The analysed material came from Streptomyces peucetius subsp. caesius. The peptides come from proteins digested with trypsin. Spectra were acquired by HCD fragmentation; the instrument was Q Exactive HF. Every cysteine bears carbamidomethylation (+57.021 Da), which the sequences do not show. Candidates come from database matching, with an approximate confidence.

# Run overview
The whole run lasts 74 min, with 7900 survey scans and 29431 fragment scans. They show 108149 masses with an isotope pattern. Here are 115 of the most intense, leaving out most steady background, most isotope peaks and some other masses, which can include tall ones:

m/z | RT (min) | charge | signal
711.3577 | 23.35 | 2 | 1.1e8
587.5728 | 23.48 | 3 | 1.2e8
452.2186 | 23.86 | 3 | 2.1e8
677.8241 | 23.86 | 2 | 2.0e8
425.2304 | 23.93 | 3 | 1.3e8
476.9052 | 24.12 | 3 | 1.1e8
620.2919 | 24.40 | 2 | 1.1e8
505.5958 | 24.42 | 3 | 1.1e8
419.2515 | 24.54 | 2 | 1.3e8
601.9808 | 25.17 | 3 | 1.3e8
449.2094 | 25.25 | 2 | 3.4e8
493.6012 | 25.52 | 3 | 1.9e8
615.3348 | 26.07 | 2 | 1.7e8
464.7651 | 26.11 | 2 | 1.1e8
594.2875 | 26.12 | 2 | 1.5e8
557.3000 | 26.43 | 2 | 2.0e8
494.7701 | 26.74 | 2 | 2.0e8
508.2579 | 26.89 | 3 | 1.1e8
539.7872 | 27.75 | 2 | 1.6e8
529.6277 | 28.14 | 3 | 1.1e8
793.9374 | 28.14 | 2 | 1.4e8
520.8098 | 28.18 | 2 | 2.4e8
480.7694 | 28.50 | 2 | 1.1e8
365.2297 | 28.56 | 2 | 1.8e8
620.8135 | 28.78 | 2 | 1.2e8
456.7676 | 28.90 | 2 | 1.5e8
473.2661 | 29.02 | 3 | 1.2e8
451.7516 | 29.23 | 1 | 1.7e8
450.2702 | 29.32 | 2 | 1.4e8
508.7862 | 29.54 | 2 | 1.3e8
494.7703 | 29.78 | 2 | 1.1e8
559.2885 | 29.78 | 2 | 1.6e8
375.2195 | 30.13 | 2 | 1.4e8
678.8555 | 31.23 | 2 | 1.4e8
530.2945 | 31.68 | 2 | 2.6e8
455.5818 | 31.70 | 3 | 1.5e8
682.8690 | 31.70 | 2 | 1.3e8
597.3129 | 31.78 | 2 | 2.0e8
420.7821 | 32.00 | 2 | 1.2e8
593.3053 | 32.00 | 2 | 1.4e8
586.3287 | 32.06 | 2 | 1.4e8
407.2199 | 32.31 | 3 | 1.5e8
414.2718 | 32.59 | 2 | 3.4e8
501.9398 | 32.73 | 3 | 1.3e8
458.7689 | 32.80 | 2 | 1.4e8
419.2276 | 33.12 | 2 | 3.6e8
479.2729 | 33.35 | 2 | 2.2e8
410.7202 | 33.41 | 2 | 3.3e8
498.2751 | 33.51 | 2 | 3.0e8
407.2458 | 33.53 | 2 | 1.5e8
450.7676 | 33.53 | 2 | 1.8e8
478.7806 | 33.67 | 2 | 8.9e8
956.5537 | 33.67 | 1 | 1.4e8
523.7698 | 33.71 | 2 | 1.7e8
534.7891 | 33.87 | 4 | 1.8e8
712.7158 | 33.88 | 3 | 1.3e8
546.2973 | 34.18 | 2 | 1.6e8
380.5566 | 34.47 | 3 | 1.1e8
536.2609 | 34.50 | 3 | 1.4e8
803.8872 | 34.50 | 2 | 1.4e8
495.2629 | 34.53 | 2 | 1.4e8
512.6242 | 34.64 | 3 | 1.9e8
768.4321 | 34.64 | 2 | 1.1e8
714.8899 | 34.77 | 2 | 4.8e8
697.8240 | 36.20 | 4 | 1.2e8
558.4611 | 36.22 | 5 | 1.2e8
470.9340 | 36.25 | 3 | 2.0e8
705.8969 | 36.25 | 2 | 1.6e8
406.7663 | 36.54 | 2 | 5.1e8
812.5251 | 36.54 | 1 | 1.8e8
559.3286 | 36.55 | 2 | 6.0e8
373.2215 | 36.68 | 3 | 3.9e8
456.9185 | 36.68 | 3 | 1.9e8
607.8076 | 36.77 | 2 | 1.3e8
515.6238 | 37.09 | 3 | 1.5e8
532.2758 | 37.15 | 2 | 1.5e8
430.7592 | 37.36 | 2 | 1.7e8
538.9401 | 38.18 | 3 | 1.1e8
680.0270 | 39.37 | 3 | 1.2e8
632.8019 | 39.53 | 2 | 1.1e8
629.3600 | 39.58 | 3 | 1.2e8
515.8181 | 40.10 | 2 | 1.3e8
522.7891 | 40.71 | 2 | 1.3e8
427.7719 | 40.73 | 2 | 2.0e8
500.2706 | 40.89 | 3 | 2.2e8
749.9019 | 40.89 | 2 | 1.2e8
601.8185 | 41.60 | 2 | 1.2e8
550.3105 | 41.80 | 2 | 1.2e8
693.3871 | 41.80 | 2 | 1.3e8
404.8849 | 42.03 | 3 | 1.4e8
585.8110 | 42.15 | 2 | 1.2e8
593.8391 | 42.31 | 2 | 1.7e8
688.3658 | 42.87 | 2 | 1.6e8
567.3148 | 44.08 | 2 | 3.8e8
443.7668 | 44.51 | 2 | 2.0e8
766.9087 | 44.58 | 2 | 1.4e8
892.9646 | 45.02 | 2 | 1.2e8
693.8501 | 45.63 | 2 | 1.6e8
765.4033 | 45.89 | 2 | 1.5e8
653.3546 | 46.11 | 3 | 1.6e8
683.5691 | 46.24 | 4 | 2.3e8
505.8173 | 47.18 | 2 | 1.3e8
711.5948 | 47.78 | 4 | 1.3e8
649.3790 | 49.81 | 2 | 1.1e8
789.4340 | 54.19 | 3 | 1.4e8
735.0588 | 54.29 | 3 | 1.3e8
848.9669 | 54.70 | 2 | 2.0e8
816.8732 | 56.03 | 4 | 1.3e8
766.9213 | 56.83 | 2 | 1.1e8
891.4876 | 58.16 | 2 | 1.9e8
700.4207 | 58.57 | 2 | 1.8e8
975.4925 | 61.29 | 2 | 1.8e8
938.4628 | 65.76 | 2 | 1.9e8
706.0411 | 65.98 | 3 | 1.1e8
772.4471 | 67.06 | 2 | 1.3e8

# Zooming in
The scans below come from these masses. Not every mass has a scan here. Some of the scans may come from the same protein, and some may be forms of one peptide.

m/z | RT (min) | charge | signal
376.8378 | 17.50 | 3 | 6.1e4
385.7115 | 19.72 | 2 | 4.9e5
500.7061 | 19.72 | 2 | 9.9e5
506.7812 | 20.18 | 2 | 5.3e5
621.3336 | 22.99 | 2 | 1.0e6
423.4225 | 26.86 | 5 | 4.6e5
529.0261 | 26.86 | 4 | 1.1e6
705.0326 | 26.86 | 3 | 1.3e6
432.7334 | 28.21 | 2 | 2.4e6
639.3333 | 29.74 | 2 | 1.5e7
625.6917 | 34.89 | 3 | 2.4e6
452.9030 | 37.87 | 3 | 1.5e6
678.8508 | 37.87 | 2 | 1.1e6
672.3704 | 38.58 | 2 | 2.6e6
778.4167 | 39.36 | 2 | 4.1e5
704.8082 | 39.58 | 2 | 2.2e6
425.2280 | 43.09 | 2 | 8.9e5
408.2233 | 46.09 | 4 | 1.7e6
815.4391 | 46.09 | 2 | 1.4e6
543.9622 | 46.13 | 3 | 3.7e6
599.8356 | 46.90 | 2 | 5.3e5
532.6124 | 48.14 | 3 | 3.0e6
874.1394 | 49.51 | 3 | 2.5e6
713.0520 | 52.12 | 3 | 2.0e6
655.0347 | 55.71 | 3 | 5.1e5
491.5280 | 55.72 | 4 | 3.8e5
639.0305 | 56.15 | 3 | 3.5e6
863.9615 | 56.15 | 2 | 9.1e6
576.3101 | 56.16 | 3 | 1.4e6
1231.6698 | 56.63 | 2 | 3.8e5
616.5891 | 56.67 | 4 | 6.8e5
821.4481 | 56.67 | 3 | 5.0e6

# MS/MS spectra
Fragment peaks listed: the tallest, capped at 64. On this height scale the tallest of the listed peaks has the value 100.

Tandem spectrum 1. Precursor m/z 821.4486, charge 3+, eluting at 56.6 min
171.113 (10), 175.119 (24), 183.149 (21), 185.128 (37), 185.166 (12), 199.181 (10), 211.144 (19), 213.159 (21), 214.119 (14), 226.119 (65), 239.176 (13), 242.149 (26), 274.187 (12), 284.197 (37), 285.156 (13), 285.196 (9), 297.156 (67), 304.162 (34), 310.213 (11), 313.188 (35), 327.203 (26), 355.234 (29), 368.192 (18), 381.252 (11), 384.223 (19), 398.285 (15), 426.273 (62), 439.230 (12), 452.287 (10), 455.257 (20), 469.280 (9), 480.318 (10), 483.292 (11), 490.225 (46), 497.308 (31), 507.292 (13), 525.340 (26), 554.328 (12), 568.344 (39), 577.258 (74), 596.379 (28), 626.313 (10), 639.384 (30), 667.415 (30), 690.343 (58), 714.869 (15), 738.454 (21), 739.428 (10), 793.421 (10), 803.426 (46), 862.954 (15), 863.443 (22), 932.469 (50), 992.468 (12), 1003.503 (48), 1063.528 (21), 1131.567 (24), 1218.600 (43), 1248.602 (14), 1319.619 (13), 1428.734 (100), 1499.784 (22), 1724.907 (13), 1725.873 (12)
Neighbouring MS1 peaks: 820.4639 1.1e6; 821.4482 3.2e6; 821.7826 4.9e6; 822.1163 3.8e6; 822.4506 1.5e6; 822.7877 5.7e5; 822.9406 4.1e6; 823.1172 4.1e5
What each peak is: 1428.73 y(13), 577.26 y(5), 297.16 APQ internal, 226.12 PQ internal, 426.27 b(5), 690.34 y(6), 932.47 y(8), 1003.50 y(9), 490.23 y(4), 803.43 y(7), 1218.60 y(11), 284.20 b(3), 185.13 b(2), 313.19 AAVA internal, 304.16 y(2), 667.42 b(8), 355.23 b(4), 596.38 b(7), 525.34 b(6), 242.15 VAA internal, 175.12 y(1), 1131.57 y(10), 1499.78 y(14), 183.15 PL-CO internal, 213.16 LV internal, 738.45 b(9), 211.14 PL internal, 368.19 AAPQ internal, 714.87 y(13)++, 862.95 y(16)++, 214.12 AAA internal, 507.29 PQAPL internal, 185.17 LV-CO internal, 626.31 PLSQAE internal, 171.11 VA internal
Suggested sequence: ALVAAVAAAPQAPLSQAEILSGEER [99%]

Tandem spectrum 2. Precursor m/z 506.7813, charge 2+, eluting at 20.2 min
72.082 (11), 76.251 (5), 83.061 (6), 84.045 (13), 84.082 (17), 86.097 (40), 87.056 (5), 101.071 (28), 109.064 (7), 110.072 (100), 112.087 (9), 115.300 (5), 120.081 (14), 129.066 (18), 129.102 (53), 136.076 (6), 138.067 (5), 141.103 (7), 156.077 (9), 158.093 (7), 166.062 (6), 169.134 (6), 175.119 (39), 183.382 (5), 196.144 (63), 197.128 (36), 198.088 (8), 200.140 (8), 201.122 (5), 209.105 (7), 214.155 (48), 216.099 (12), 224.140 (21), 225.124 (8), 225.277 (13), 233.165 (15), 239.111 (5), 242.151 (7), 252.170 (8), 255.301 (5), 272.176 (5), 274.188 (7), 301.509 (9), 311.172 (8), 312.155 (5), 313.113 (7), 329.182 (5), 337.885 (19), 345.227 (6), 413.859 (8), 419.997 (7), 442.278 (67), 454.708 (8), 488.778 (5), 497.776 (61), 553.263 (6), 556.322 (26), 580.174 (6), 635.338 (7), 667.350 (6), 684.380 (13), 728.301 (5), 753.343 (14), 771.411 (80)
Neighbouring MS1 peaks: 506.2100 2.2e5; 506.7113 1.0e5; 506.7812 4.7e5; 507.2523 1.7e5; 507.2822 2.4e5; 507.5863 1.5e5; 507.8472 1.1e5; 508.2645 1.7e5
What each peak is: 771.41 y(7), 442.28 y(4), 497.78 parent-H2O++, 214.16 a(2), 86.10 imm L/I, 175.12 y(1), 101.07 a(1), 556.32 y(5), 224.14 b(2)-H2O, 684.38 y(6), 84.05 imm Q-NH3, 216.10 SQ internal, 72.08 imm V, 112.09 imm R-NH3, 311.17 b(3)-H2O, 225.12 b(2)-NH3, 198.09 SQ-H2O internal, 242.15 b(2), 158.09 y(1)-NH3, 274.19 y(2), 667.35 y(6)-NH3, 345.23 y(3), 329.18 b(3), 312.16 b(3)-NH3, 87.06 imm N, 201.12 IS internal
Suggested sequence: QISQNPAVR [99%]
From: YtxH domain-containing protein (OGH68_11180, A0ABY6I4S4)

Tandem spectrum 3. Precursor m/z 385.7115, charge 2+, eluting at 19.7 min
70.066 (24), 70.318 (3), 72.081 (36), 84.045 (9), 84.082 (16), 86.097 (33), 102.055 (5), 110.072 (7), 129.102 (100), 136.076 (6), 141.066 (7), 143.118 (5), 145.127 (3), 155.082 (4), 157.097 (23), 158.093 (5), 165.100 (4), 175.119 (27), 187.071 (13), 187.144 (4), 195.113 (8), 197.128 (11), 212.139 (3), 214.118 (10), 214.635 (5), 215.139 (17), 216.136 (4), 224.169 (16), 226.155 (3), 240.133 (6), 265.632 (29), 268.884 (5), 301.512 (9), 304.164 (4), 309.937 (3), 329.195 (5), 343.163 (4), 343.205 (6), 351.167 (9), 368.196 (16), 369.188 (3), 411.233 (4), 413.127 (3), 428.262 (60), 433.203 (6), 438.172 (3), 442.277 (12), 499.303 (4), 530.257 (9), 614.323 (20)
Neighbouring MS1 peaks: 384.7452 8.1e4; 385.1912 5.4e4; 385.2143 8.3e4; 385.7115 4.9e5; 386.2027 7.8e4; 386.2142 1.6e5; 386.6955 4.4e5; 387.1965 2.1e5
What each peak is: 129.10 a(2), 428.26 y(4), 72.08 imm V, 175.12 y(1), 70.07 imm P, 157.10 b(2), 614.32 y(6), 187.07 GE internal, 214.12 b(3), 84.05 imm E-H2O, 158.09 y(1)-NH3, 214.64 y(4)++, 102.06 imm E, 411.23 y(4)-NH3, 343.16 b(4), 155.08 PG internal
Suggested sequence: GVGEPGVR [85%]
From: Trehalose-6-phosphate synthase (OGH68_16450, A0ABY6I7E3)

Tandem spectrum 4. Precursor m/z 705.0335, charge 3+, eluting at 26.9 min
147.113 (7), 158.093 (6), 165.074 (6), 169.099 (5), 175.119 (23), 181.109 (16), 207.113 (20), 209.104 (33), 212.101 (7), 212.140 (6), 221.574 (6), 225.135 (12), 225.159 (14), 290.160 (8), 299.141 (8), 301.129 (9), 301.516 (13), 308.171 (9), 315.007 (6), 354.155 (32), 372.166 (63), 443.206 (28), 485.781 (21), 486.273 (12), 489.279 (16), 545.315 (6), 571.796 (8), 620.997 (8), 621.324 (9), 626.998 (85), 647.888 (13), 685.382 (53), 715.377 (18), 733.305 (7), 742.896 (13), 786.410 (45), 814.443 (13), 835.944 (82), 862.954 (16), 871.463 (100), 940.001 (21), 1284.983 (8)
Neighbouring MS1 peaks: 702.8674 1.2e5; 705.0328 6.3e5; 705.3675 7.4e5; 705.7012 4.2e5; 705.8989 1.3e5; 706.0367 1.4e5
What each peak is: 871.46 y(17)++, 627.00 y(18)+++, 835.94 y(16)++, 372.17 b(3), 685.38 y(13)++, 786.41 y(15)++, 209.10 HA internal, 354.16 b(3)-H2O, 443.21 b(4), 175.12 y(1), 940.00 y(18)++, 485.78 y(9)++, 207.11 a(2), 715.38 y(7), 181.11 HA-CO internal, 489.28 y(5), 862.95 y(17)-NH3++, 814.44 y(8), 742.90 y(14)++, 301.13 YH internal, 308.17 HAV internal, 571.80 y(11)++, 158.09 y(1)-NH3
Suggested sequence: AYHAVSDKVGDRVPESVAGR [99%]
From: YtxH domain-containing protein (OGH68_11180, A0ABY6I4S4)

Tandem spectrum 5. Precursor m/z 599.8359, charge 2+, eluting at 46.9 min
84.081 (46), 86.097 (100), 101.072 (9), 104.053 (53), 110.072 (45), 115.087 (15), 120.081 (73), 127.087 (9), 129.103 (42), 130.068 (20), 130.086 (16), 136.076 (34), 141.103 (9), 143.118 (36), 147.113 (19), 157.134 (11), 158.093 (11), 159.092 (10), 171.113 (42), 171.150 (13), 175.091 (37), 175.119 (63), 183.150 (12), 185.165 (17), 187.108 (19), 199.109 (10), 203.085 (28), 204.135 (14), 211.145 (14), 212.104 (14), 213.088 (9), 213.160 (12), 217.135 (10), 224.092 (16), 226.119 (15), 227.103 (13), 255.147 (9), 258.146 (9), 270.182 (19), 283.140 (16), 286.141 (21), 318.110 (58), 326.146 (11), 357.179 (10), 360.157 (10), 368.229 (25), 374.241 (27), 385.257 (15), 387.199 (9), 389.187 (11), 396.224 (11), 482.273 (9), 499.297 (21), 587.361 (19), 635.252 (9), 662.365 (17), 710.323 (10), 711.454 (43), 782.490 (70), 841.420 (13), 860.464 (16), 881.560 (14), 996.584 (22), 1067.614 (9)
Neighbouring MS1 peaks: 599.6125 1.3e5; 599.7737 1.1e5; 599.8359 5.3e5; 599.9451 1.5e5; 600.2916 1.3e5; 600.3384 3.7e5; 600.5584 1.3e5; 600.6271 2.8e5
What each peak is: 86.10 imm L/I, 782.49 y(7), 175.12 y(1), 318.11 b(3), 104.05 imm M, 711.45 y(6), 175.09 a(2), 203.09 b(2), 368.23 y(3)-NH3, 996.58 y(9), 499.30 y(4), 286.14 ADV internal, 385.26 y(3), 881.56 y(8), 158.09 y(1)-NH3, 357.18 ADVA internal, 1067.61 y(10), 482.27 y(4)-NH3
Suggested sequence: MADVALVNPIR [99%]
From: Trehalose-6-phosphate synthase (OGH68_16450, A0ABY6I7E3)

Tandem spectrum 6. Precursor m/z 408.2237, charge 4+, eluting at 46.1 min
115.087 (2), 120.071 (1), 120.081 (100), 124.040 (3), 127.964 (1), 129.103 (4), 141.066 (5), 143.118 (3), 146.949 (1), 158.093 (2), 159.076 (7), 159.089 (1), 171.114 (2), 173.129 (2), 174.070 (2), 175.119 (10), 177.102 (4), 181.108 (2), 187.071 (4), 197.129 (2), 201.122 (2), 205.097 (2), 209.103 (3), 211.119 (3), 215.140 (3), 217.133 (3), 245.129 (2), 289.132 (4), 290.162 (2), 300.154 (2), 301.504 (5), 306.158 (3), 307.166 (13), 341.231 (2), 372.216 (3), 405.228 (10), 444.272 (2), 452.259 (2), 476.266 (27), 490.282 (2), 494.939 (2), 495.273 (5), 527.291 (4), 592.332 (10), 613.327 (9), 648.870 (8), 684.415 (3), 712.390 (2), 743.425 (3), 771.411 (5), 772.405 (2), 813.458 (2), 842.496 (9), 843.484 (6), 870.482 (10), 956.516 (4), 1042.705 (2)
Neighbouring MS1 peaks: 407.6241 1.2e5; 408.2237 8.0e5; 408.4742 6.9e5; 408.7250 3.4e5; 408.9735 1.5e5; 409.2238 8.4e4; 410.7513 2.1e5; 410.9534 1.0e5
What each peak is: 120.08 imm F, 476.27 y(4), 307.17 y(5)++, 175.12 y(1), 592.33 y(10)++, 405.23 y(3), 613.33 y(5), 648.87 y(11)++, 159.08 GE-CO internal, 771.41 b(7), 289.13 y(2)-NH3, 177.10 a(2), 187.07 GE internal, 956.52 y(8), 306.16 y(2), 143.12 AV-CO internal, 209.10 HA internal, 743.43 a(7), 217.13 PF-CO internal, 205.10 b(2), 171.11 AV internal, 158.09 y(1)-NH3, 181.11 HA-CO internal, 245.13 PF internal, 341.23 IAR internal, 712.39 y(6), 300.15 GEI internal, 494.94 y(13)+++
Suggested sequence: FGEIARPFVHAVMR [99%]
From: EF-hand domain-containing protein (OGH68_15715, A0ABY6I7S3)

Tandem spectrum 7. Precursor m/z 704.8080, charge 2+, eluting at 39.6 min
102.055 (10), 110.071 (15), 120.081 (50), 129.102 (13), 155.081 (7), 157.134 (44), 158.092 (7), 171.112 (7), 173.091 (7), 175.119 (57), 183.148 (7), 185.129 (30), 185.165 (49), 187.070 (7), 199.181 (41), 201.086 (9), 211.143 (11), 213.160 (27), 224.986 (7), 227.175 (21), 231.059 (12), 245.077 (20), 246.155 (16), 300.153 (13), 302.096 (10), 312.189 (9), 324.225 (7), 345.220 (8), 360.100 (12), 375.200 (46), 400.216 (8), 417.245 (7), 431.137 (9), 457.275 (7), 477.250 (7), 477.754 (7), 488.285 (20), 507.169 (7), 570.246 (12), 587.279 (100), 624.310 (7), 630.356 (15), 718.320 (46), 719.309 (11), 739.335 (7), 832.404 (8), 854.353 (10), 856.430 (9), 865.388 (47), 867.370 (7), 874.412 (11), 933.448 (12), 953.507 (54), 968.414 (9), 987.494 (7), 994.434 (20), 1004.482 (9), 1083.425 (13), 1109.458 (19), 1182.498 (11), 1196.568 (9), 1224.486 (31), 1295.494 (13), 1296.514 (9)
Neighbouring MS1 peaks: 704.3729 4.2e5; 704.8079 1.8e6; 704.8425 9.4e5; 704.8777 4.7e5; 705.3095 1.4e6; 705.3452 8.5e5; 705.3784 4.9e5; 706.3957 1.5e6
What each peak is: 587.28 y(5), 175.12 y(1), 120.08 imm F, 865.39 y(7), 375.20 y(3), 718.32 y(6), 157.13 a(2), 1224.49 y(10), 185.13 b(2), 994.43 y(8), 245.08 DE internal, 1109.46 y(9), 300.15 b(3), 231.06 DD internal, 102.06 imm E, 201.09 AE internal, 507.17 DDEF internal, 187.07 AD internal, 158.09 y(1)-NH3, 173.09 AE-CO internal
Suggested sequence: IADDEFMPDAER [99%]
From: DNA primase (OGH68_23115, A0ABY6IDP5)

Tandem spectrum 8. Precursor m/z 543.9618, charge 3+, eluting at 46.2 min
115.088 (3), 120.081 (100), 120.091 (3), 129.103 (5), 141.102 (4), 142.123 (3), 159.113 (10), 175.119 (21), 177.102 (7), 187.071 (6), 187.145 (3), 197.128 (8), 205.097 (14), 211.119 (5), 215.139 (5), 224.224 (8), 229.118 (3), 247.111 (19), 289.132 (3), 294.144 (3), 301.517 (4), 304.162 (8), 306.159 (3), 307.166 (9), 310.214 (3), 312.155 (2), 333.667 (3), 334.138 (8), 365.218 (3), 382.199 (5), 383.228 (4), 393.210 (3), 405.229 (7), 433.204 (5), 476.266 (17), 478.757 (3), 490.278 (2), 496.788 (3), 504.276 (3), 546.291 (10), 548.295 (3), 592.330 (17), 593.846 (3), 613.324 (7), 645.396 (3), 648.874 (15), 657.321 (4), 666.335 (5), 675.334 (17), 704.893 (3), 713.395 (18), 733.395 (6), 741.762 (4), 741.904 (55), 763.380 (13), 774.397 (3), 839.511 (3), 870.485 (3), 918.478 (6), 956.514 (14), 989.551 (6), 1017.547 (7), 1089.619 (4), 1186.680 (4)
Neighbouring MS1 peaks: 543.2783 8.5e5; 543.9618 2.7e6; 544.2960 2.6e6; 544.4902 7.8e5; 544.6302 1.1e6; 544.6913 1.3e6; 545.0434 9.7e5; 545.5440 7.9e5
The same neutral mass as scan 6, in a different charge state and at about the same time. Shared peaks include that scan's y(2), y(3), y(4), y(5), y(5)++, y(8), y(10)++ and y(11)++.
What each peak is: 120.08 imm F, 741.90 y(13)++, 175.12 y(1), 713.40 y(12)++, 592.33 y(10)++, 476.27 y(4), 648.87 y(11)++, 205.10 b(2), 956.51 y(8), 307.17 y(5)++, 334.14 b(3), 1017.55 b(9), 613.32 y(5), 405.23 y(3), 177.10 a(2), 187.07 GE internal, 989.55 a(9), 918.48 b(8), 733.40 y(13)-NH3++, 289.13 y(2)-NH3, 478.76 y(8)++, 548.30 y(9)-NH3++, 306.16 y(2)
Suggested sequence: FGEIARPFVHAVMR [99%]
From: EF-hand domain-containing protein (OGH68_15715, A0ABY6I7S3)

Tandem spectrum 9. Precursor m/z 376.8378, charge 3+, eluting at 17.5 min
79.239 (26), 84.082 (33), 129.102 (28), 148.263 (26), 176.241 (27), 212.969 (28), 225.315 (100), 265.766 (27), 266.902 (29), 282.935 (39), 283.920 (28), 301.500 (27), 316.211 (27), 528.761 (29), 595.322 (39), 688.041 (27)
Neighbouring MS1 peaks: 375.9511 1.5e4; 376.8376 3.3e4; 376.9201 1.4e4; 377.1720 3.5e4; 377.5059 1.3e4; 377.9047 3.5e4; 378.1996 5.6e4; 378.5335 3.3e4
What each peak is: 595.32 y(4), 84.08 imm K-NH3, 129.10 y(1)-H2O
Suggested sequence: MDSAEYERK [60%]
From: EF-hand domain-containing protein (OGH68_15715, A0ABY6I7S3), if the peptide is right

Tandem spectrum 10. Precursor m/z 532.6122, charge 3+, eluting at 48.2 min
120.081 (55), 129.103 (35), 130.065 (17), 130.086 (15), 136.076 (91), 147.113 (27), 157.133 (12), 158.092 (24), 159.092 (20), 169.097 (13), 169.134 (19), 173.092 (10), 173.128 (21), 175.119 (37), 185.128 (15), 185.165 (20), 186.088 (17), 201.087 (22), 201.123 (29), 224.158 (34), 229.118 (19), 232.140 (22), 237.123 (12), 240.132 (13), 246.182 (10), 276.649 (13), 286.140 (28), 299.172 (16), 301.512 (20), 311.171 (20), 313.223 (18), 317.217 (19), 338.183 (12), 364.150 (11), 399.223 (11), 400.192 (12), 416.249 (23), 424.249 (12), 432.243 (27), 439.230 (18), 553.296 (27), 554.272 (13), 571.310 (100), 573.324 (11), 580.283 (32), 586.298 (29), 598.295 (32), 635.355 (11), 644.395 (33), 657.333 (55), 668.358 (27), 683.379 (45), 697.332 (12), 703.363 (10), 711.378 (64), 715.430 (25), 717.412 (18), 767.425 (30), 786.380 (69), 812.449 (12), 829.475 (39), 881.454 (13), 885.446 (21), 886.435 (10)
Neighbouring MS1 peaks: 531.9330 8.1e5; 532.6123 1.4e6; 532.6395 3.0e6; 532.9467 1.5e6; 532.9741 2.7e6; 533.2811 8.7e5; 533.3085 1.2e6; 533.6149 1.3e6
What each peak is: 136.08 imm Y, 786.38 y(6), 711.38 b(7), 657.33 y(5), 120.08 imm F, 683.38 a(7), 175.12 y(1), 580.28 b(6)-H2O, 598.30 b(6), 586.30 y(4), 158.09 y(1)-NH3, 885.45 y(7), 439.23 y(3), 338.18 y(2), 400.19 b(4)
Suggested sequence: RGEGPTLVEAFTYR [99%]
From: Pyruvate dehydrogenase (Acetyl-transferring) E1 component subunit alpha (pdhA, A0ABY6IC87)
Another precursor seems to contribute: KAIEEPVNAIVDAVK (3+), giving 147.11 y(1), 246.18 y(2), 313.22 b(3), 317.22 y(3), 432.24 y(4), 571.31 b(5), 644.40 y(6), 668.36 b(6), 715.43 y(7), 767.43 b(7), 829.48 y(8)

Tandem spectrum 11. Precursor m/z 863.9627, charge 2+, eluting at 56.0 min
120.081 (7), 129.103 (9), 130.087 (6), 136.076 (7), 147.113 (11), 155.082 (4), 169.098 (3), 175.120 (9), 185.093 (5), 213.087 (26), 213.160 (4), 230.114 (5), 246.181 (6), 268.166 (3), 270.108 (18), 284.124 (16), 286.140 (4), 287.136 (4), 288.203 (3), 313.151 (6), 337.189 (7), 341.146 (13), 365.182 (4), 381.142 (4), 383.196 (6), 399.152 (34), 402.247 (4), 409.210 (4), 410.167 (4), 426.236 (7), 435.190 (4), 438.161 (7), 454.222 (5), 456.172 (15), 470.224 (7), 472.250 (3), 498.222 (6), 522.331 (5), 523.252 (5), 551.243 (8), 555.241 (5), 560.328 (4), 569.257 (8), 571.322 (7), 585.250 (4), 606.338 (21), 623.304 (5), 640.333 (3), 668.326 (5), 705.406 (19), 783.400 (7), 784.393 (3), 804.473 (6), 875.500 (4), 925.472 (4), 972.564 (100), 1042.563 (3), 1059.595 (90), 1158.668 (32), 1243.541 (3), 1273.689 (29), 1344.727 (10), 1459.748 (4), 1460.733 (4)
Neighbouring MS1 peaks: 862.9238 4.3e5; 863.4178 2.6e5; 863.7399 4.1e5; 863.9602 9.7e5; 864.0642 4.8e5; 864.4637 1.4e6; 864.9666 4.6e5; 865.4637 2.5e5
What each peak is: 972.56 y(9), 1059.60 y(10), 399.15 PDAD internal, 1158.67 y(11), 1273.69 y(12), 213.09 PD internal, 606.34 y(5), 705.41 y(6), 270.11 GPD internal, 284.12 PDA internal, 341.15 GPDA internal, 1344.73 y(13), 175.12 y(1), 551.24 b(6)-H2O, 569.26 b(6), 120.08 imm F, 571.32 y(11)-NH3++, 383.20 b(4), 498.22 PDADV internal, 804.47 y(7), 668.33 b(7), 185.09 SP internal, 155.08 GP internal, 365.18 b(4)-H2O, 402.25 y(3), 585.25 PDADVS internal, 286.14 ADV internal, 1459.75 y(14), 268.17 b(3), 288.20 y(2), 1042.56 y(10)-NH3, 640.33 a(7), 169.10 PA internal
Suggested sequence: LGPDADVSPAVVGFNLR [99%]
From: YbhB/YbcL family Raf kinase inhibitor-like protein (OGH68_07780, A0ABY6I546)

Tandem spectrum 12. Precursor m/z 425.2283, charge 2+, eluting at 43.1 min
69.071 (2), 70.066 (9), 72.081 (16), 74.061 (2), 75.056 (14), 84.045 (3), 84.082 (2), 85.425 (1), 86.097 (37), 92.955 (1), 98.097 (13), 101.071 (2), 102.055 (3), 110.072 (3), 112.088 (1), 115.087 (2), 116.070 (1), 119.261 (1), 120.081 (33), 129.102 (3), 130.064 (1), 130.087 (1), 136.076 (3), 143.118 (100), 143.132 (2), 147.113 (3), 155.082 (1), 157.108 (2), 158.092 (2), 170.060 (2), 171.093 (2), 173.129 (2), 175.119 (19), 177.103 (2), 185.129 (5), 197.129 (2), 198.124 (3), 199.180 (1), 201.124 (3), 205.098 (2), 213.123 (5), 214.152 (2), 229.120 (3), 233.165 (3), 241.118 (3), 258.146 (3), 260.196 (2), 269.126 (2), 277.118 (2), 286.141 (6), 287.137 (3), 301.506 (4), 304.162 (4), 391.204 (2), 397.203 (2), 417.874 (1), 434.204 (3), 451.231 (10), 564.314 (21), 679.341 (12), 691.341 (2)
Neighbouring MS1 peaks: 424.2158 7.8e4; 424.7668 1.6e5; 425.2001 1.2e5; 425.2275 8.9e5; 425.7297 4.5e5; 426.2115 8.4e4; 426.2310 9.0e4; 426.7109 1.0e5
What each peak is: 143.12 a(2), 86.10 imm L/I, 120.08 imm F, 564.31 y(4), 175.12 y(1), 679.34 y(5), 451.23 y(3), 286.14 b(3), 304.16 y(2), 84.05 imm E-H2O, 434.20 y(3)-NH3, 102.06 imm E, 287.14 y(2)-NH3, 201.12 DL-CO internal, 258.15 a(3), 229.12 DL internal, 158.09 y(1)-NH3, 277.12 FE internal, 157.11 y(1)-H2O, 112.09 imm R-NH3
Suggested sequence: LGDLFER [99%]

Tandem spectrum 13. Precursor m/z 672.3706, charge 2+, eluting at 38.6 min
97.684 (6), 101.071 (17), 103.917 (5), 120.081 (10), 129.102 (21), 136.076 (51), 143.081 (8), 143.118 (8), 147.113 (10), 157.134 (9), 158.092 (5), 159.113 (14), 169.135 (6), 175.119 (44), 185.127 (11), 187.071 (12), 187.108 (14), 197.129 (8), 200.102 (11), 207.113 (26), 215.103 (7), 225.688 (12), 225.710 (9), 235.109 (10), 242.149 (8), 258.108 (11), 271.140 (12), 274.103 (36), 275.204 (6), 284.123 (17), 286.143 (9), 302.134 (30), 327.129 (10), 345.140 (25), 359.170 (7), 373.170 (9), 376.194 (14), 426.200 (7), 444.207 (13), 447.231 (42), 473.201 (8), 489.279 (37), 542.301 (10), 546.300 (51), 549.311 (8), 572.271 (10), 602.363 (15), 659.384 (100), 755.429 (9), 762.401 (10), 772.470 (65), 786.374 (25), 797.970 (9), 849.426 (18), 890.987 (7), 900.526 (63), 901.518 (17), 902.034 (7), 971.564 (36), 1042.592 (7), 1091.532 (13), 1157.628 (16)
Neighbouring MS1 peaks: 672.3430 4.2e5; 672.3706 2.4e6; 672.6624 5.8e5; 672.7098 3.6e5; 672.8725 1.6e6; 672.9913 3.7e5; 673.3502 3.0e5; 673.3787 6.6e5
What each peak is: 659.38 y(6), 772.47 y(7), 900.53 y(8), 546.30 y(5), 175.12 y(1), 447.23 y(4), 274.10 SDA internal, 971.56 y(9), 302.13 b(3), 345.14 SDAA internal, 284.12 b(3)-H2O, 101.07 imm Q, 1157.63 y(11), 159.11 a(2), 187.11 b(2), 376.19 y(3), 444.21 b(5), 271.14 AAQ internal, 187.07 DA internal, 258.11 DAA internal, 200.10 AQ internal, 572.27 b(6), 373.17 b(4), 242.15 QI internal, 143.08 AA internal, 1042.59 y(10), 359.17 y(3)-NH3, 426.20 b(5)-H2O, 158.09 y(1)-NH3
Suggested sequence: VSDAAQILVASNR [99%]
From: Trehalose-6-phosphate synthase (OGH68_16450, A0ABY6I7E3)
Another precursor seems to contribute: IATFSNYQGGQSCISVQR (3+), giving 185.13 b(2), 489.28 y(4), 602.36 y(5), 849.43 y(7), 1091.53 y(10)

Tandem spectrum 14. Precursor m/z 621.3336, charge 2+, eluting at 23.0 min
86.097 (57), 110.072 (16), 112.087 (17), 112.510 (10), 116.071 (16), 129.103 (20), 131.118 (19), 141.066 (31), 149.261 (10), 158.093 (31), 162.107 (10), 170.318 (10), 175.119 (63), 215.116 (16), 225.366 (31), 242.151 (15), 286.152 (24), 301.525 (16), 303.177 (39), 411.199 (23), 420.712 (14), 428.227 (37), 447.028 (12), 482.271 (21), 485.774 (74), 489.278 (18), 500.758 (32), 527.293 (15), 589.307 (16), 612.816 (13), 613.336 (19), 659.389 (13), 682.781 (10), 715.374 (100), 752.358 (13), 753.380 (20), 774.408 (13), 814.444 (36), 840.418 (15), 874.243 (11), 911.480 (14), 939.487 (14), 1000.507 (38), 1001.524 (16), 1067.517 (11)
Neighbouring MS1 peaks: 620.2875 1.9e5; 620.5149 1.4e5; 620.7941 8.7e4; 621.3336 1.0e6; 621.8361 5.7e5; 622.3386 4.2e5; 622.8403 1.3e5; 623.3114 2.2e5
Compared with scan 4, this peptide measures about 871.43 Da lighter. The peaks in common include that scan's y(1), y(5), y(7), y(8) and y(9)++.
What each peak is: 715.37 y(7), 485.77 y(9)++, 175.12 y(1), 303.18 y(3), 428.23 b(4), 814.44 y(8), 158.09 y(1)-NH3, 286.15 y(3)-NH3, 411.20 b(4)-NH3, 482.27 RVPE internal, 129.10 a(2), 489.28 y(5), 112.09 imm R-NH3, 215.12 y(2)-NH3, 527.29 b(5), 840.42 b(8), 420.71 b(8)++, 939.49 b(9), 612.82 parent-NH3++
Suggested sequence: VGDRVPESVAGR [99%]
From: YtxH domain-containing protein (OGH68_11180, A0ABY6I4S4)

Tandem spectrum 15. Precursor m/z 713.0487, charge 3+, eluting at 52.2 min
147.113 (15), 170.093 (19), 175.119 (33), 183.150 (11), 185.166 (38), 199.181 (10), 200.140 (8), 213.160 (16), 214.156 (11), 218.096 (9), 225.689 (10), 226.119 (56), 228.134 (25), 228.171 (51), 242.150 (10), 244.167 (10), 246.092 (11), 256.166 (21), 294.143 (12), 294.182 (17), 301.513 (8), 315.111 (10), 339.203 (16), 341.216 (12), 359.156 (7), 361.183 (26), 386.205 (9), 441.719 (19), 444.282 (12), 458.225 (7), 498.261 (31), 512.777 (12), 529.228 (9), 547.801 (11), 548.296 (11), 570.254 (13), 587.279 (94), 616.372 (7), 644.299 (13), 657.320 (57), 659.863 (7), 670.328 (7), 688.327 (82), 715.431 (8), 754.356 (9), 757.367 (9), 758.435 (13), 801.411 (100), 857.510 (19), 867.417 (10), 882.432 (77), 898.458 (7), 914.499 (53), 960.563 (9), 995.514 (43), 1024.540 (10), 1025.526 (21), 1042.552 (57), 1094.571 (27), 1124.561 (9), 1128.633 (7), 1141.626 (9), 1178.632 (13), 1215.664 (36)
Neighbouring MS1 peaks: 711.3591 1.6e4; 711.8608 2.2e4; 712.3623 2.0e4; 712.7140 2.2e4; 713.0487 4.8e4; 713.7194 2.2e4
What each peak is: 801.41 y(7), 587.28 y(5), 688.33 y(6), 882.43 b(8), 1042.55 y(9), 657.32 b(6), 226.12 PQ internal, 914.50 y(8), 995.51 b(9), 185.17 LV-CO internal, 175.12 y(1), 498.26 b(9)++, 361.18 y(3), 228.13 VQ internal, 1025.53 y(9)-NH3, 441.72 b(8)++, 213.16 LV internal, 339.20 PQL internal, 570.25 y(5)-NH3, 294.14 y(5)++, 512.78 y(9)-H2O++, 341.22 QLV internal, 214.16 QL-CO internal, 547.80 b(10)++, 242.15 QL internal, 1024.54 y(9)-H2O, 1141.63 y(10), 529.23 PQSSE internal, 200.14 VQ-CO internal
Suggested sequence: KPQSSEPQLVQLLTPEGER with an M+1 precursor [99%]
From: Pyruvate dehydrogenase (Acetyl-transferring) E1 component subunit alpha (pdhA, A0ABY6IC87)

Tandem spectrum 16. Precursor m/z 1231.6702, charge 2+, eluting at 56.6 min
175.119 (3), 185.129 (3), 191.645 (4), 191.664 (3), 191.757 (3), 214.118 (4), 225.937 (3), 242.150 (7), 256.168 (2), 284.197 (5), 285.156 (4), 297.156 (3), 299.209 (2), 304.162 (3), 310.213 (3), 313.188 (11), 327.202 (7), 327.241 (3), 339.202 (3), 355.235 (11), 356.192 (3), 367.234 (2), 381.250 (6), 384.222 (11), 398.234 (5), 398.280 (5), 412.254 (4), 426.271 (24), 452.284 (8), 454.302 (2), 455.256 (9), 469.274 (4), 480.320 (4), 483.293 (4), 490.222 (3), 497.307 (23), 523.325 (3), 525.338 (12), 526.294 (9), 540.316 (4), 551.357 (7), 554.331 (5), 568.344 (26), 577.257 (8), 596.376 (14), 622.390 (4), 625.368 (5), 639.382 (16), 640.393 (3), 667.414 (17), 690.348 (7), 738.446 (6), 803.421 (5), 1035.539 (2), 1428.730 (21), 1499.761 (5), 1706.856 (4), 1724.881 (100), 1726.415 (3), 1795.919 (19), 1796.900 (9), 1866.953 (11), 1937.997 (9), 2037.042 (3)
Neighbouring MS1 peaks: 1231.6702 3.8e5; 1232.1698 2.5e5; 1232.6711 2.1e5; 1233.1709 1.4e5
Same neutral mass as scan 1, in a different charge state and at about the same time. Shared peaks include that scan's y(1), y(2), y(4), y(5), y(6), y(7), y(13) and y(14).
What each peak is: 1724.88 y(16), 426.27 b(5), 1428.73 y(13), 1795.92 y(17), 667.41 b(8), 596.38 b(7), 525.34 b(6), 355.24 b(4), 1866.95 y(18), 313.19 AAVA internal, 1938.00 y(19), 577.26 y(5), 242.15 VAA internal, 690.35 y(6), 738.45 b(9), 1499.76 y(14), 803.42 y(7), 284.20 b(3), 1706.86 y(16)-H2O, 214.12 AAA internal, 175.12 y(1), 185.13 b(2), 297.16 APQ internal, 2037.04 y(20), 490.22 y(4), 304.16 y(2), 327.24 a(4)
Suggested sequence: ALVAAVAAAPQAPLSQAEILSGEER [99%]

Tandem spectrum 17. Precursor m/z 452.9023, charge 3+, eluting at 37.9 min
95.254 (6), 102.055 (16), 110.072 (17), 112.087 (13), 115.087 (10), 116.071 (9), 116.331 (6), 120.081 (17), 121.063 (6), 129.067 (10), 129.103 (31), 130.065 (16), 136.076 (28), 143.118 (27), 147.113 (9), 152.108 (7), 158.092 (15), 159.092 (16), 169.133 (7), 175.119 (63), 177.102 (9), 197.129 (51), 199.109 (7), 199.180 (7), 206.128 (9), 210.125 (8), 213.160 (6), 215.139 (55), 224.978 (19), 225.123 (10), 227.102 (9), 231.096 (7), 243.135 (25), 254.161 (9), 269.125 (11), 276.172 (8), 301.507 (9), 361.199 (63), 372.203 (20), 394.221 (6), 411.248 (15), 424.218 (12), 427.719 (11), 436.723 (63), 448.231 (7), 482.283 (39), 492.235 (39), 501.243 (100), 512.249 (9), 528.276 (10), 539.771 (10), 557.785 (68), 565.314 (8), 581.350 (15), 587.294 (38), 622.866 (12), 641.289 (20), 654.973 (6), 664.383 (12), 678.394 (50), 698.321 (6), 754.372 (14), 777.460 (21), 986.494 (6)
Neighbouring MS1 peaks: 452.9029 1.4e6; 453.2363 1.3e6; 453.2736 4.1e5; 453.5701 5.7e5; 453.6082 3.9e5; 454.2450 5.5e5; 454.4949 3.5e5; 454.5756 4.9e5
What each peak is: 501.24 y(7)++, 557.79 y(8)++, 436.72 y(6)++, 361.20 y(2), 175.12 y(1), 215.14 a(2), 492.24 y(7)-H2O++, 587.29 y(4), 243.14 b(2), 372.20 y(5)++, 159.09 imm W, 102.06 a(1), 158.09 y(1)-NH3, 112.09 imm R-NH3, 427.72 y(6)-H2O++, 528.28 LEER internal, 225.12 b(2)-H2O, 254.16 RP internal, 512.25 EERP internal, 227.10 PE internal, 199.11 PE-CO internal
Suggested sequence: ELLEERPEWR [99%]
From: Trehalose-6-phosphate synthase (OGH68_16450, A0ABY6I7E3)
Another precursor seems to contribute: LPRPVDVVAHVR (3+), giving 411.25 y(3), 482.28 y(4), 581.35 y(5), 678.39 b(6), 777.46 b(7)

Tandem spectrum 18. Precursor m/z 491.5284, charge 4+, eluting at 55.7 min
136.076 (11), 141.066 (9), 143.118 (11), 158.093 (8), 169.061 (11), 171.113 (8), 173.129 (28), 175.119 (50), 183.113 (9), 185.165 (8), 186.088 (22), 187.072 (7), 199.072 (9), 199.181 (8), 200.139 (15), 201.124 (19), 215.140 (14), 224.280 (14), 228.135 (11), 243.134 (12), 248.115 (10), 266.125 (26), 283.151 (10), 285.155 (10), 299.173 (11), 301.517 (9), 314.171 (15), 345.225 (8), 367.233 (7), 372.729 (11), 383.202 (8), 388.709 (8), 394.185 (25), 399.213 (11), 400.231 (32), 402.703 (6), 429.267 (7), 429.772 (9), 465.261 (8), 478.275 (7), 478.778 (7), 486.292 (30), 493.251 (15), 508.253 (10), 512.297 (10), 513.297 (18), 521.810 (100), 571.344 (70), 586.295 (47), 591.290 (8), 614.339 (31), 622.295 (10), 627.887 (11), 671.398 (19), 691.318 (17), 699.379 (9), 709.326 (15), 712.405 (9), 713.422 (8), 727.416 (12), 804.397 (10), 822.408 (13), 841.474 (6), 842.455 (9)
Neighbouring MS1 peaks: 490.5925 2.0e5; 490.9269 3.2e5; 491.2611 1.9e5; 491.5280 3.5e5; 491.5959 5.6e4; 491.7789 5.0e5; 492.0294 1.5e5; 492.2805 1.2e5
What each peak is: 521.81 y(9)++, 571.34 y(10)++, 175.12 y(1), 614.34 y(5)-NH3, 486.29 y(8)++, 173.13 SL-CO internal, 266.13 b(3), 394.19 b(4), 186.09 AN internal, 671.40 y(12)++, 201.12 SL internal, 513.30 y(9)-NH3++, 691.32 b(7)-H2O, 200.14 QV-CO internal, 709.33 b(7), 493.25 b(5), 822.41 b(8), 727.42 y(6)-NH3, 228.14 QV internal, 143.12 VA-CO internal, 372.73 y(6)++, 627.89 y(11)++, 299.17 ANL internal, 804.40 b(8)-H2O, 248.12 b(3)-H2O, 622.30 b(6), 285.16 VAN internal, 183.11 SL-H2O internal, 158.09 y(1)-NH3, 171.11 VA internal, 429.27 y(7)++, 402.70 b(8)-H2O++
Suggested sequence: GAHQVESLVANLISVNRR [99%]
Another precursor seems to contribute: IEALMDVLGEPQR (3+), giving 243.13 b(2), 314.17 b(3), 400.23 y(3), 586.30 y(5), 699.38 y(6)

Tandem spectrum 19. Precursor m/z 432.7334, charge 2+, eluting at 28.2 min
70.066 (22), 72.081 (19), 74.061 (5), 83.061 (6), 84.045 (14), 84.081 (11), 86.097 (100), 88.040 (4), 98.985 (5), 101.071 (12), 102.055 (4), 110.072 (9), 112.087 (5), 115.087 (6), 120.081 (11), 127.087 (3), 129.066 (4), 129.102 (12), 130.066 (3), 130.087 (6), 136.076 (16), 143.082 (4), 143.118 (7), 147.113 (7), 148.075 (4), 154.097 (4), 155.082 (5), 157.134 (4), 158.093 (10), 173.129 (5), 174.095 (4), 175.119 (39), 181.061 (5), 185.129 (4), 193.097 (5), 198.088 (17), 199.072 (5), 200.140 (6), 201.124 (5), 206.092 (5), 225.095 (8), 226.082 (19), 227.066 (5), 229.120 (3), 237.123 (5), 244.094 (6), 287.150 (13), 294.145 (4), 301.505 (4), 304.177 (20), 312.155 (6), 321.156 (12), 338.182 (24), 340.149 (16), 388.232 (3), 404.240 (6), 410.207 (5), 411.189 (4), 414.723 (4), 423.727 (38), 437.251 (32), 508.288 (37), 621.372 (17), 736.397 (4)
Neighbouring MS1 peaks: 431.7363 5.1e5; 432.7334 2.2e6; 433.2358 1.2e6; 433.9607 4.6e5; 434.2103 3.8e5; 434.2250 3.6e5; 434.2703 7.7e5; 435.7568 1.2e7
What each peak is: 86.10 imm L/I, 175.12 y(1), 423.73 parent-H2O++, 508.29 y(4), 437.25 y(3), 338.18 y(2), 226.08 b(2)-H2O, 72.08 imm V, 621.37 y(5), 136.08 imm Y, 340.15 b(3)-NH3, 84.05 imm Q-NH3, 321.16 y(2)-NH3, 101.07 a(1), 158.09 y(1)-NH3, 244.09 b(2), 201.12 DL-CO internal, 227.07 b(2)-NH3, 410.21 b(4)-H2O, 112.09 imm R-NH3, 185.13 LA internal, 736.40 y(6), 157.13 LA-CO internal, 411.19 b(4)-NH3, 88.04 imm D, 229.12 DL internal
Suggested sequence: QDLAVYR [99%]
From: Trehalose-6-phosphate synthase (OGH68_16450, A0ABY6I7E3)

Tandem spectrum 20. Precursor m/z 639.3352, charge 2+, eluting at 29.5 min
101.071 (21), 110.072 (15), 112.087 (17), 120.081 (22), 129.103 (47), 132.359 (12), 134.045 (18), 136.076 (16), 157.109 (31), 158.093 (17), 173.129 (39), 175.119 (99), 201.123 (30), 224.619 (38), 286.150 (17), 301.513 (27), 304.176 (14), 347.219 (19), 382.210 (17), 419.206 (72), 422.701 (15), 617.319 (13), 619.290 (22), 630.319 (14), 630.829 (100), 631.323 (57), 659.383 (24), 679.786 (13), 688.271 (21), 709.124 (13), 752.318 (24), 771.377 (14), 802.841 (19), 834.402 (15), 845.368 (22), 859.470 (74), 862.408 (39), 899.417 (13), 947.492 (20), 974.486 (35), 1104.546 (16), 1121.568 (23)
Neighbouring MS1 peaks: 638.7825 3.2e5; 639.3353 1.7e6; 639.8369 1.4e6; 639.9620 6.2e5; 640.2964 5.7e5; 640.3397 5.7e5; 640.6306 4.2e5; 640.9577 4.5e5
What each peak is: 630.83 parent-NH3++, 175.12 y(1), 859.47 y(8), 419.21 b(3), 862.41 b(8), 974.49 y(9), 157.11 y(1)-H2O, 659.38 y(6), 1121.57 y(10), 845.37 b(8)-NH3, 120.08 imm F, 619.29 b(5), 101.07 imm Q, 158.09 y(1)-NH3, 286.15 y(2)-NH3, 112.09 imm R-NH3, 1104.55 y(10)-NH3, 422.70 b(8)-H2O++, 630.32 parent-H2O++, 304.18 b(2)
Suggested sequence: RFDAEATALQR [99%]
From: Pyruvate dehydrogenase (Acetyl-transferring) E1 component subunit alpha (pdhA, A0ABY6IC87)

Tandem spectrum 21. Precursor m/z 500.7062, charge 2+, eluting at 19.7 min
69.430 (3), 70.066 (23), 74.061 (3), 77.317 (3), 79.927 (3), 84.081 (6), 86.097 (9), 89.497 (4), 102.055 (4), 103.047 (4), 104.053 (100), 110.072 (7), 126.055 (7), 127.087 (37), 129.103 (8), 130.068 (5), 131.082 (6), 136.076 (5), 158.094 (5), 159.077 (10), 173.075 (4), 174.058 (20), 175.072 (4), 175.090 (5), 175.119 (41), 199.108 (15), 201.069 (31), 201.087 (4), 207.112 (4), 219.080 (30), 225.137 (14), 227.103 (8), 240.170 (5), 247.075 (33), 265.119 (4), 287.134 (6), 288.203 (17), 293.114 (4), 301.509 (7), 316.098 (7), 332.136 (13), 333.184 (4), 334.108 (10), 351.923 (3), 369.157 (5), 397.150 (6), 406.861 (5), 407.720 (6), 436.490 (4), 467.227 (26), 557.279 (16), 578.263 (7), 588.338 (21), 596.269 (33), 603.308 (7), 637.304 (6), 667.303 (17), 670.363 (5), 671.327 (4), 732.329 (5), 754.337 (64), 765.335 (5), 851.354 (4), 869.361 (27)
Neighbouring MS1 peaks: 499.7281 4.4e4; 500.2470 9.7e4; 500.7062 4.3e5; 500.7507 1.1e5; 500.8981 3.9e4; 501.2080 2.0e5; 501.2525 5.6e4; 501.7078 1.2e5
What each peak is: 104.05 imm M, 754.34 y(6), 175.12 y(1), 247.08 b(2), 596.27 y(4), 219.08 a(2), 869.36 y(7), 467.23 y(3), 667.30 y(5), 159.08 SA internal, 334.11 b(3), 316.10 b(3)-H2O, 578.26 y(4)-H2O, 131.08 SA-CO internal, 287.13 y(2)-NH3, 369.16 y(6)-NH3++, 136.08 imm Y, 158.09 y(1)-NH3, 851.35 y(7)-H2O, 201.09 AE internal, 293.11 EY internal, 265.12 EY-CO internal, 102.06 imm E
Suggested sequence: MDSAEYER [99%]
From: EF-hand domain-containing protein (OGH68_15715, A0ABY6I7S3)

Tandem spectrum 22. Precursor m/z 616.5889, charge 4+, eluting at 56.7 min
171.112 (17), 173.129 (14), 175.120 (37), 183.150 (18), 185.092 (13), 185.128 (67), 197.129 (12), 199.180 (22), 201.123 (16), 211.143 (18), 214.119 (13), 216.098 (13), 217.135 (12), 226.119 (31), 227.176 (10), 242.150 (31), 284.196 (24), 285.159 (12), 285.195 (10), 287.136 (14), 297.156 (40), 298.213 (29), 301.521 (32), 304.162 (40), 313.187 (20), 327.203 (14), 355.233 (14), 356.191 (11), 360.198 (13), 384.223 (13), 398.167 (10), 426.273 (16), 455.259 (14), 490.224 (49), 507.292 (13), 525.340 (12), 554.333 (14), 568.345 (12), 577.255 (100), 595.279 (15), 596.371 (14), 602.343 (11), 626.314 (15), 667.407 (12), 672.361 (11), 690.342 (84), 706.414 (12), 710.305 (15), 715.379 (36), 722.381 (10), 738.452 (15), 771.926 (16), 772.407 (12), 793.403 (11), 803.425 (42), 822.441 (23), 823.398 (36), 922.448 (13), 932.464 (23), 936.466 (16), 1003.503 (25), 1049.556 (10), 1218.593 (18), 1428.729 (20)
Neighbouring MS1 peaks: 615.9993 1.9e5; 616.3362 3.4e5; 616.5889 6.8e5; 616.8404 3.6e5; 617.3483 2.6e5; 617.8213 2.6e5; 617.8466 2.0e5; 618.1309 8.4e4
What each peak is: 577.26 y(5), 690.34 y(6), 185.13 b(2), 490.22 y(4), 803.43 y(7), 297.16 APQ internal, 304.16 y(2), 175.12 y(1), 226.12 PQ internal, 242.15 VAA internal, 1003.50 y(9), 284.20 b(3), 932.46 y(8), 199.18 IL-CO internal, 1428.73 y(13), 313.19 AAVA internal, 1218.59 y(11), 211.14 PL internal, 183.15 PL-CO internal, 171.11 VA internal, 426.27 b(5), 201.12 LS internal, 626.31 PLSQAE internal, 738.45 b(9), 287.14 y(2)-NH3, 596.37 b(7), 173.13 LS-CO internal, 355.23 b(4), 216.10 SQ internal, 507.29 PQAPL internal, 214.12 AAA internal, 667.41 b(8), 525.34 b(6), 227.18 IL internal
Suggested sequence: ALVAAVAAAPQAPLSQAEILSGEER with an M+1 precursor [99%]

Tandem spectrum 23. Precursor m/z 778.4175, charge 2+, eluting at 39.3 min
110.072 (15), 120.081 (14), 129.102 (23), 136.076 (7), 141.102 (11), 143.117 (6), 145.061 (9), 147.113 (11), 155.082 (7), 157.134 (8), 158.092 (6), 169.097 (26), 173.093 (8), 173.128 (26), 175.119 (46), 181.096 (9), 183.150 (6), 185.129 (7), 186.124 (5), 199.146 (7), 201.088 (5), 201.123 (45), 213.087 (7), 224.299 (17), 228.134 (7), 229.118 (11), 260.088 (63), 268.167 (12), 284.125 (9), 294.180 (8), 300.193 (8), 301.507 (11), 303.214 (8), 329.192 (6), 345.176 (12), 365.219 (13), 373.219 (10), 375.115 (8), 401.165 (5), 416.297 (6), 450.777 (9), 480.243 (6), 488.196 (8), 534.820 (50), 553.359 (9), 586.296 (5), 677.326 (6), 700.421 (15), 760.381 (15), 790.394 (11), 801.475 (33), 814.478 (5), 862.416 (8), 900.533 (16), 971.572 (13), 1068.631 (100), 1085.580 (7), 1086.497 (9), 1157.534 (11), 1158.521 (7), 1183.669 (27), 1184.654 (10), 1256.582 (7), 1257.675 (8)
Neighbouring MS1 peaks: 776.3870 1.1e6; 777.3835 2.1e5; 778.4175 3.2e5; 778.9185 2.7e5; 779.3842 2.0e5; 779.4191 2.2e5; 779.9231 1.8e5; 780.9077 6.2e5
What each peak is: 1068.63 y(9), 260.09 b(3), 534.82 y(9)++, 175.12 y(1), 201.12 VT internal, 801.48 y(6), 1183.67 y(10), 169.10 PA internal, 173.13 VT-CO internal, 900.53 y(7), 110.07 imm H, 700.42 y(5), 120.08 imm F, 971.57 y(8), 268.17 PAV internal, 141.10 PA-CO internal, 229.12 DI internal, 145.06 b(2), 284.13 DPA internal, 553.36 y(4), 450.78 y(7)++, 488.20 b(5), 303.21 y(2), 213.09 DP internal, 158.09 y(1)-NH3, 416.30 y(3), 401.17 GDID internal
Suggested sequence: SGDIDPAVTFHLKR [99%]

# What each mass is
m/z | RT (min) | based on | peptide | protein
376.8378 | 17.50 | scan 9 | MDSAEYERK (uncertain) | EF-hand domain-containing protein (A0ABY6I7S3), if the peptide is right
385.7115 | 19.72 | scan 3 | GVGEPGVR | Trehalose-6-phosphate synthase (A0ABY6I7E3)
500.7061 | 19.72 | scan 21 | MDSAEYER | EF-hand domain-containing protein (A0ABY6I7S3)
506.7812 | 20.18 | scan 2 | QISQNPAVR | YtxH domain-containing protein (A0ABY6I4S4)
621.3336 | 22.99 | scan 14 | VGDRVPESVAGR | YtxH domain-containing protein (A0ABY6I4S4)
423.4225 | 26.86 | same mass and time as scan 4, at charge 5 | AYHAVSDKVGDRVPESVAGR | YtxH domain-containing protein (A0ABY6I4S4)
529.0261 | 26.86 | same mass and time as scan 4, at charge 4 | AYHAVSDKVGDRVPESVAGR | YtxH domain-containing protein (A0ABY6I4S4)
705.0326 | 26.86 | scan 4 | AYHAVSDKVGDRVPESVAGR | YtxH domain-containing protein (A0ABY6I4S4)
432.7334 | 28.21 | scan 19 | QDLAVYR | Trehalose-6-phosphate synthase (A0ABY6I7E3)
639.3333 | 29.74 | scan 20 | RFDAEATALQR | pdhA
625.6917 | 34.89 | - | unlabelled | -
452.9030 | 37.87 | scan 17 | ELLEERPEWR | Trehalose-6-phosphate synthase (A0ABY6I7E3)
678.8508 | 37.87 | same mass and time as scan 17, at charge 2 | ELLEERPEWR | Trehalose-6-phosphate synthase (A0ABY6I7E3)
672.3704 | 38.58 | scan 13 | VSDAAQILVASNR | Trehalose-6-phosphate synthase (A0ABY6I7E3)
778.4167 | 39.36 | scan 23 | SGDIDPAVTFHLKR | -
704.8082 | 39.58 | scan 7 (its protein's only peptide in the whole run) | IADDEFMPDAER | DNA primase (A0ABY6IDP5) (rests on one peptide)
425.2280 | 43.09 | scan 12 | LGDLFER | -
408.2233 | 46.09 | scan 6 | FGEIARPFVHAVMR | EF-hand domain-containing protein (A0ABY6I7S3)
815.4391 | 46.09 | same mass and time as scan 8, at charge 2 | FGEIARPFVHAVMR | EF-hand domain-containing protein (A0ABY6I7S3)
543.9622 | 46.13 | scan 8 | FGEIARPFVHAVMR | EF-hand domain-containing protein (A0ABY6I7S3)
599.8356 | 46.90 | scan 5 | MADVALVNPIR | Trehalose-6-phosphate synthase (A0ABY6I7E3)
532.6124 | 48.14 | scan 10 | RGEGPTLVEAFTYR | pdhA
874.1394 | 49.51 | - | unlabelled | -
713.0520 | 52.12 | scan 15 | KPQSSEPQLVQLLTPEGER with an M+1 precursor | pdhA
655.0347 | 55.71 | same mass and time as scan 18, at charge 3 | GAHQVESLVANLISVNRR | -
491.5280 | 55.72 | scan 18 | GAHQVESLVANLISVNRR | -
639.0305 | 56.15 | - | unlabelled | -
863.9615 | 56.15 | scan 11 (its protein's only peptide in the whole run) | LGPDADVSPAVVGFNLR | YbhB/YbcL family Raf kinase inhibitor-like protein (A0ABY6I546) (rests on one peptide)
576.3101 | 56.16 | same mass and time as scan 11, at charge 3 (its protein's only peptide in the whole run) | LGPDADVSPAVVGFNLR | YbhB/YbcL family Raf kinase inhibitor-like protein (A0ABY6I546) (rests on one peptide)
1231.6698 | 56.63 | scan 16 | ALVAAVAAAPQAPLSQAEILSGEER | -
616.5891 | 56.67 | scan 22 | ALVAAVAAAPQAPLSQAEILSGEER with an M+1 precursor | -
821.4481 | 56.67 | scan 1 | ALVAAVAAAPQAPLSQAEILSGEER | -

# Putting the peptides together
- Scans 2, 4 and 14: 3 peptides of YtxH domain-containing protein (OGH68_11180, A0ABY6I4S4). These scans cover residues 35-43 and 60-79 of its 99 residues.
- Scans 3, 5, 13, 17 and 19: 5 peptides of Trehalose-6-phosphate synthase (OGH68_16450, A0ABY6I7E3). These scans cover residues 2-14, 67-74, 311-320, 334-340 and 382-392 of its 485 residues.
- Scans 6, 8 and 21: 2 peptides of EF-hand domain-containing protein (OGH68_15715, A0ABY6I7S3). These scans cover residues 1-8 and 96-109 of its 171 residues. Scan 9 may belong here too.
- Scans 10, 15 and 20: 3 peptides of Pyruvate dehydrogenase (Acetyl-transferring) E1 component subunit alpha (pdhA, A0ABY6IC87). These scans cover residues 24-42, 69-79 and 264-277 of its 383 residues.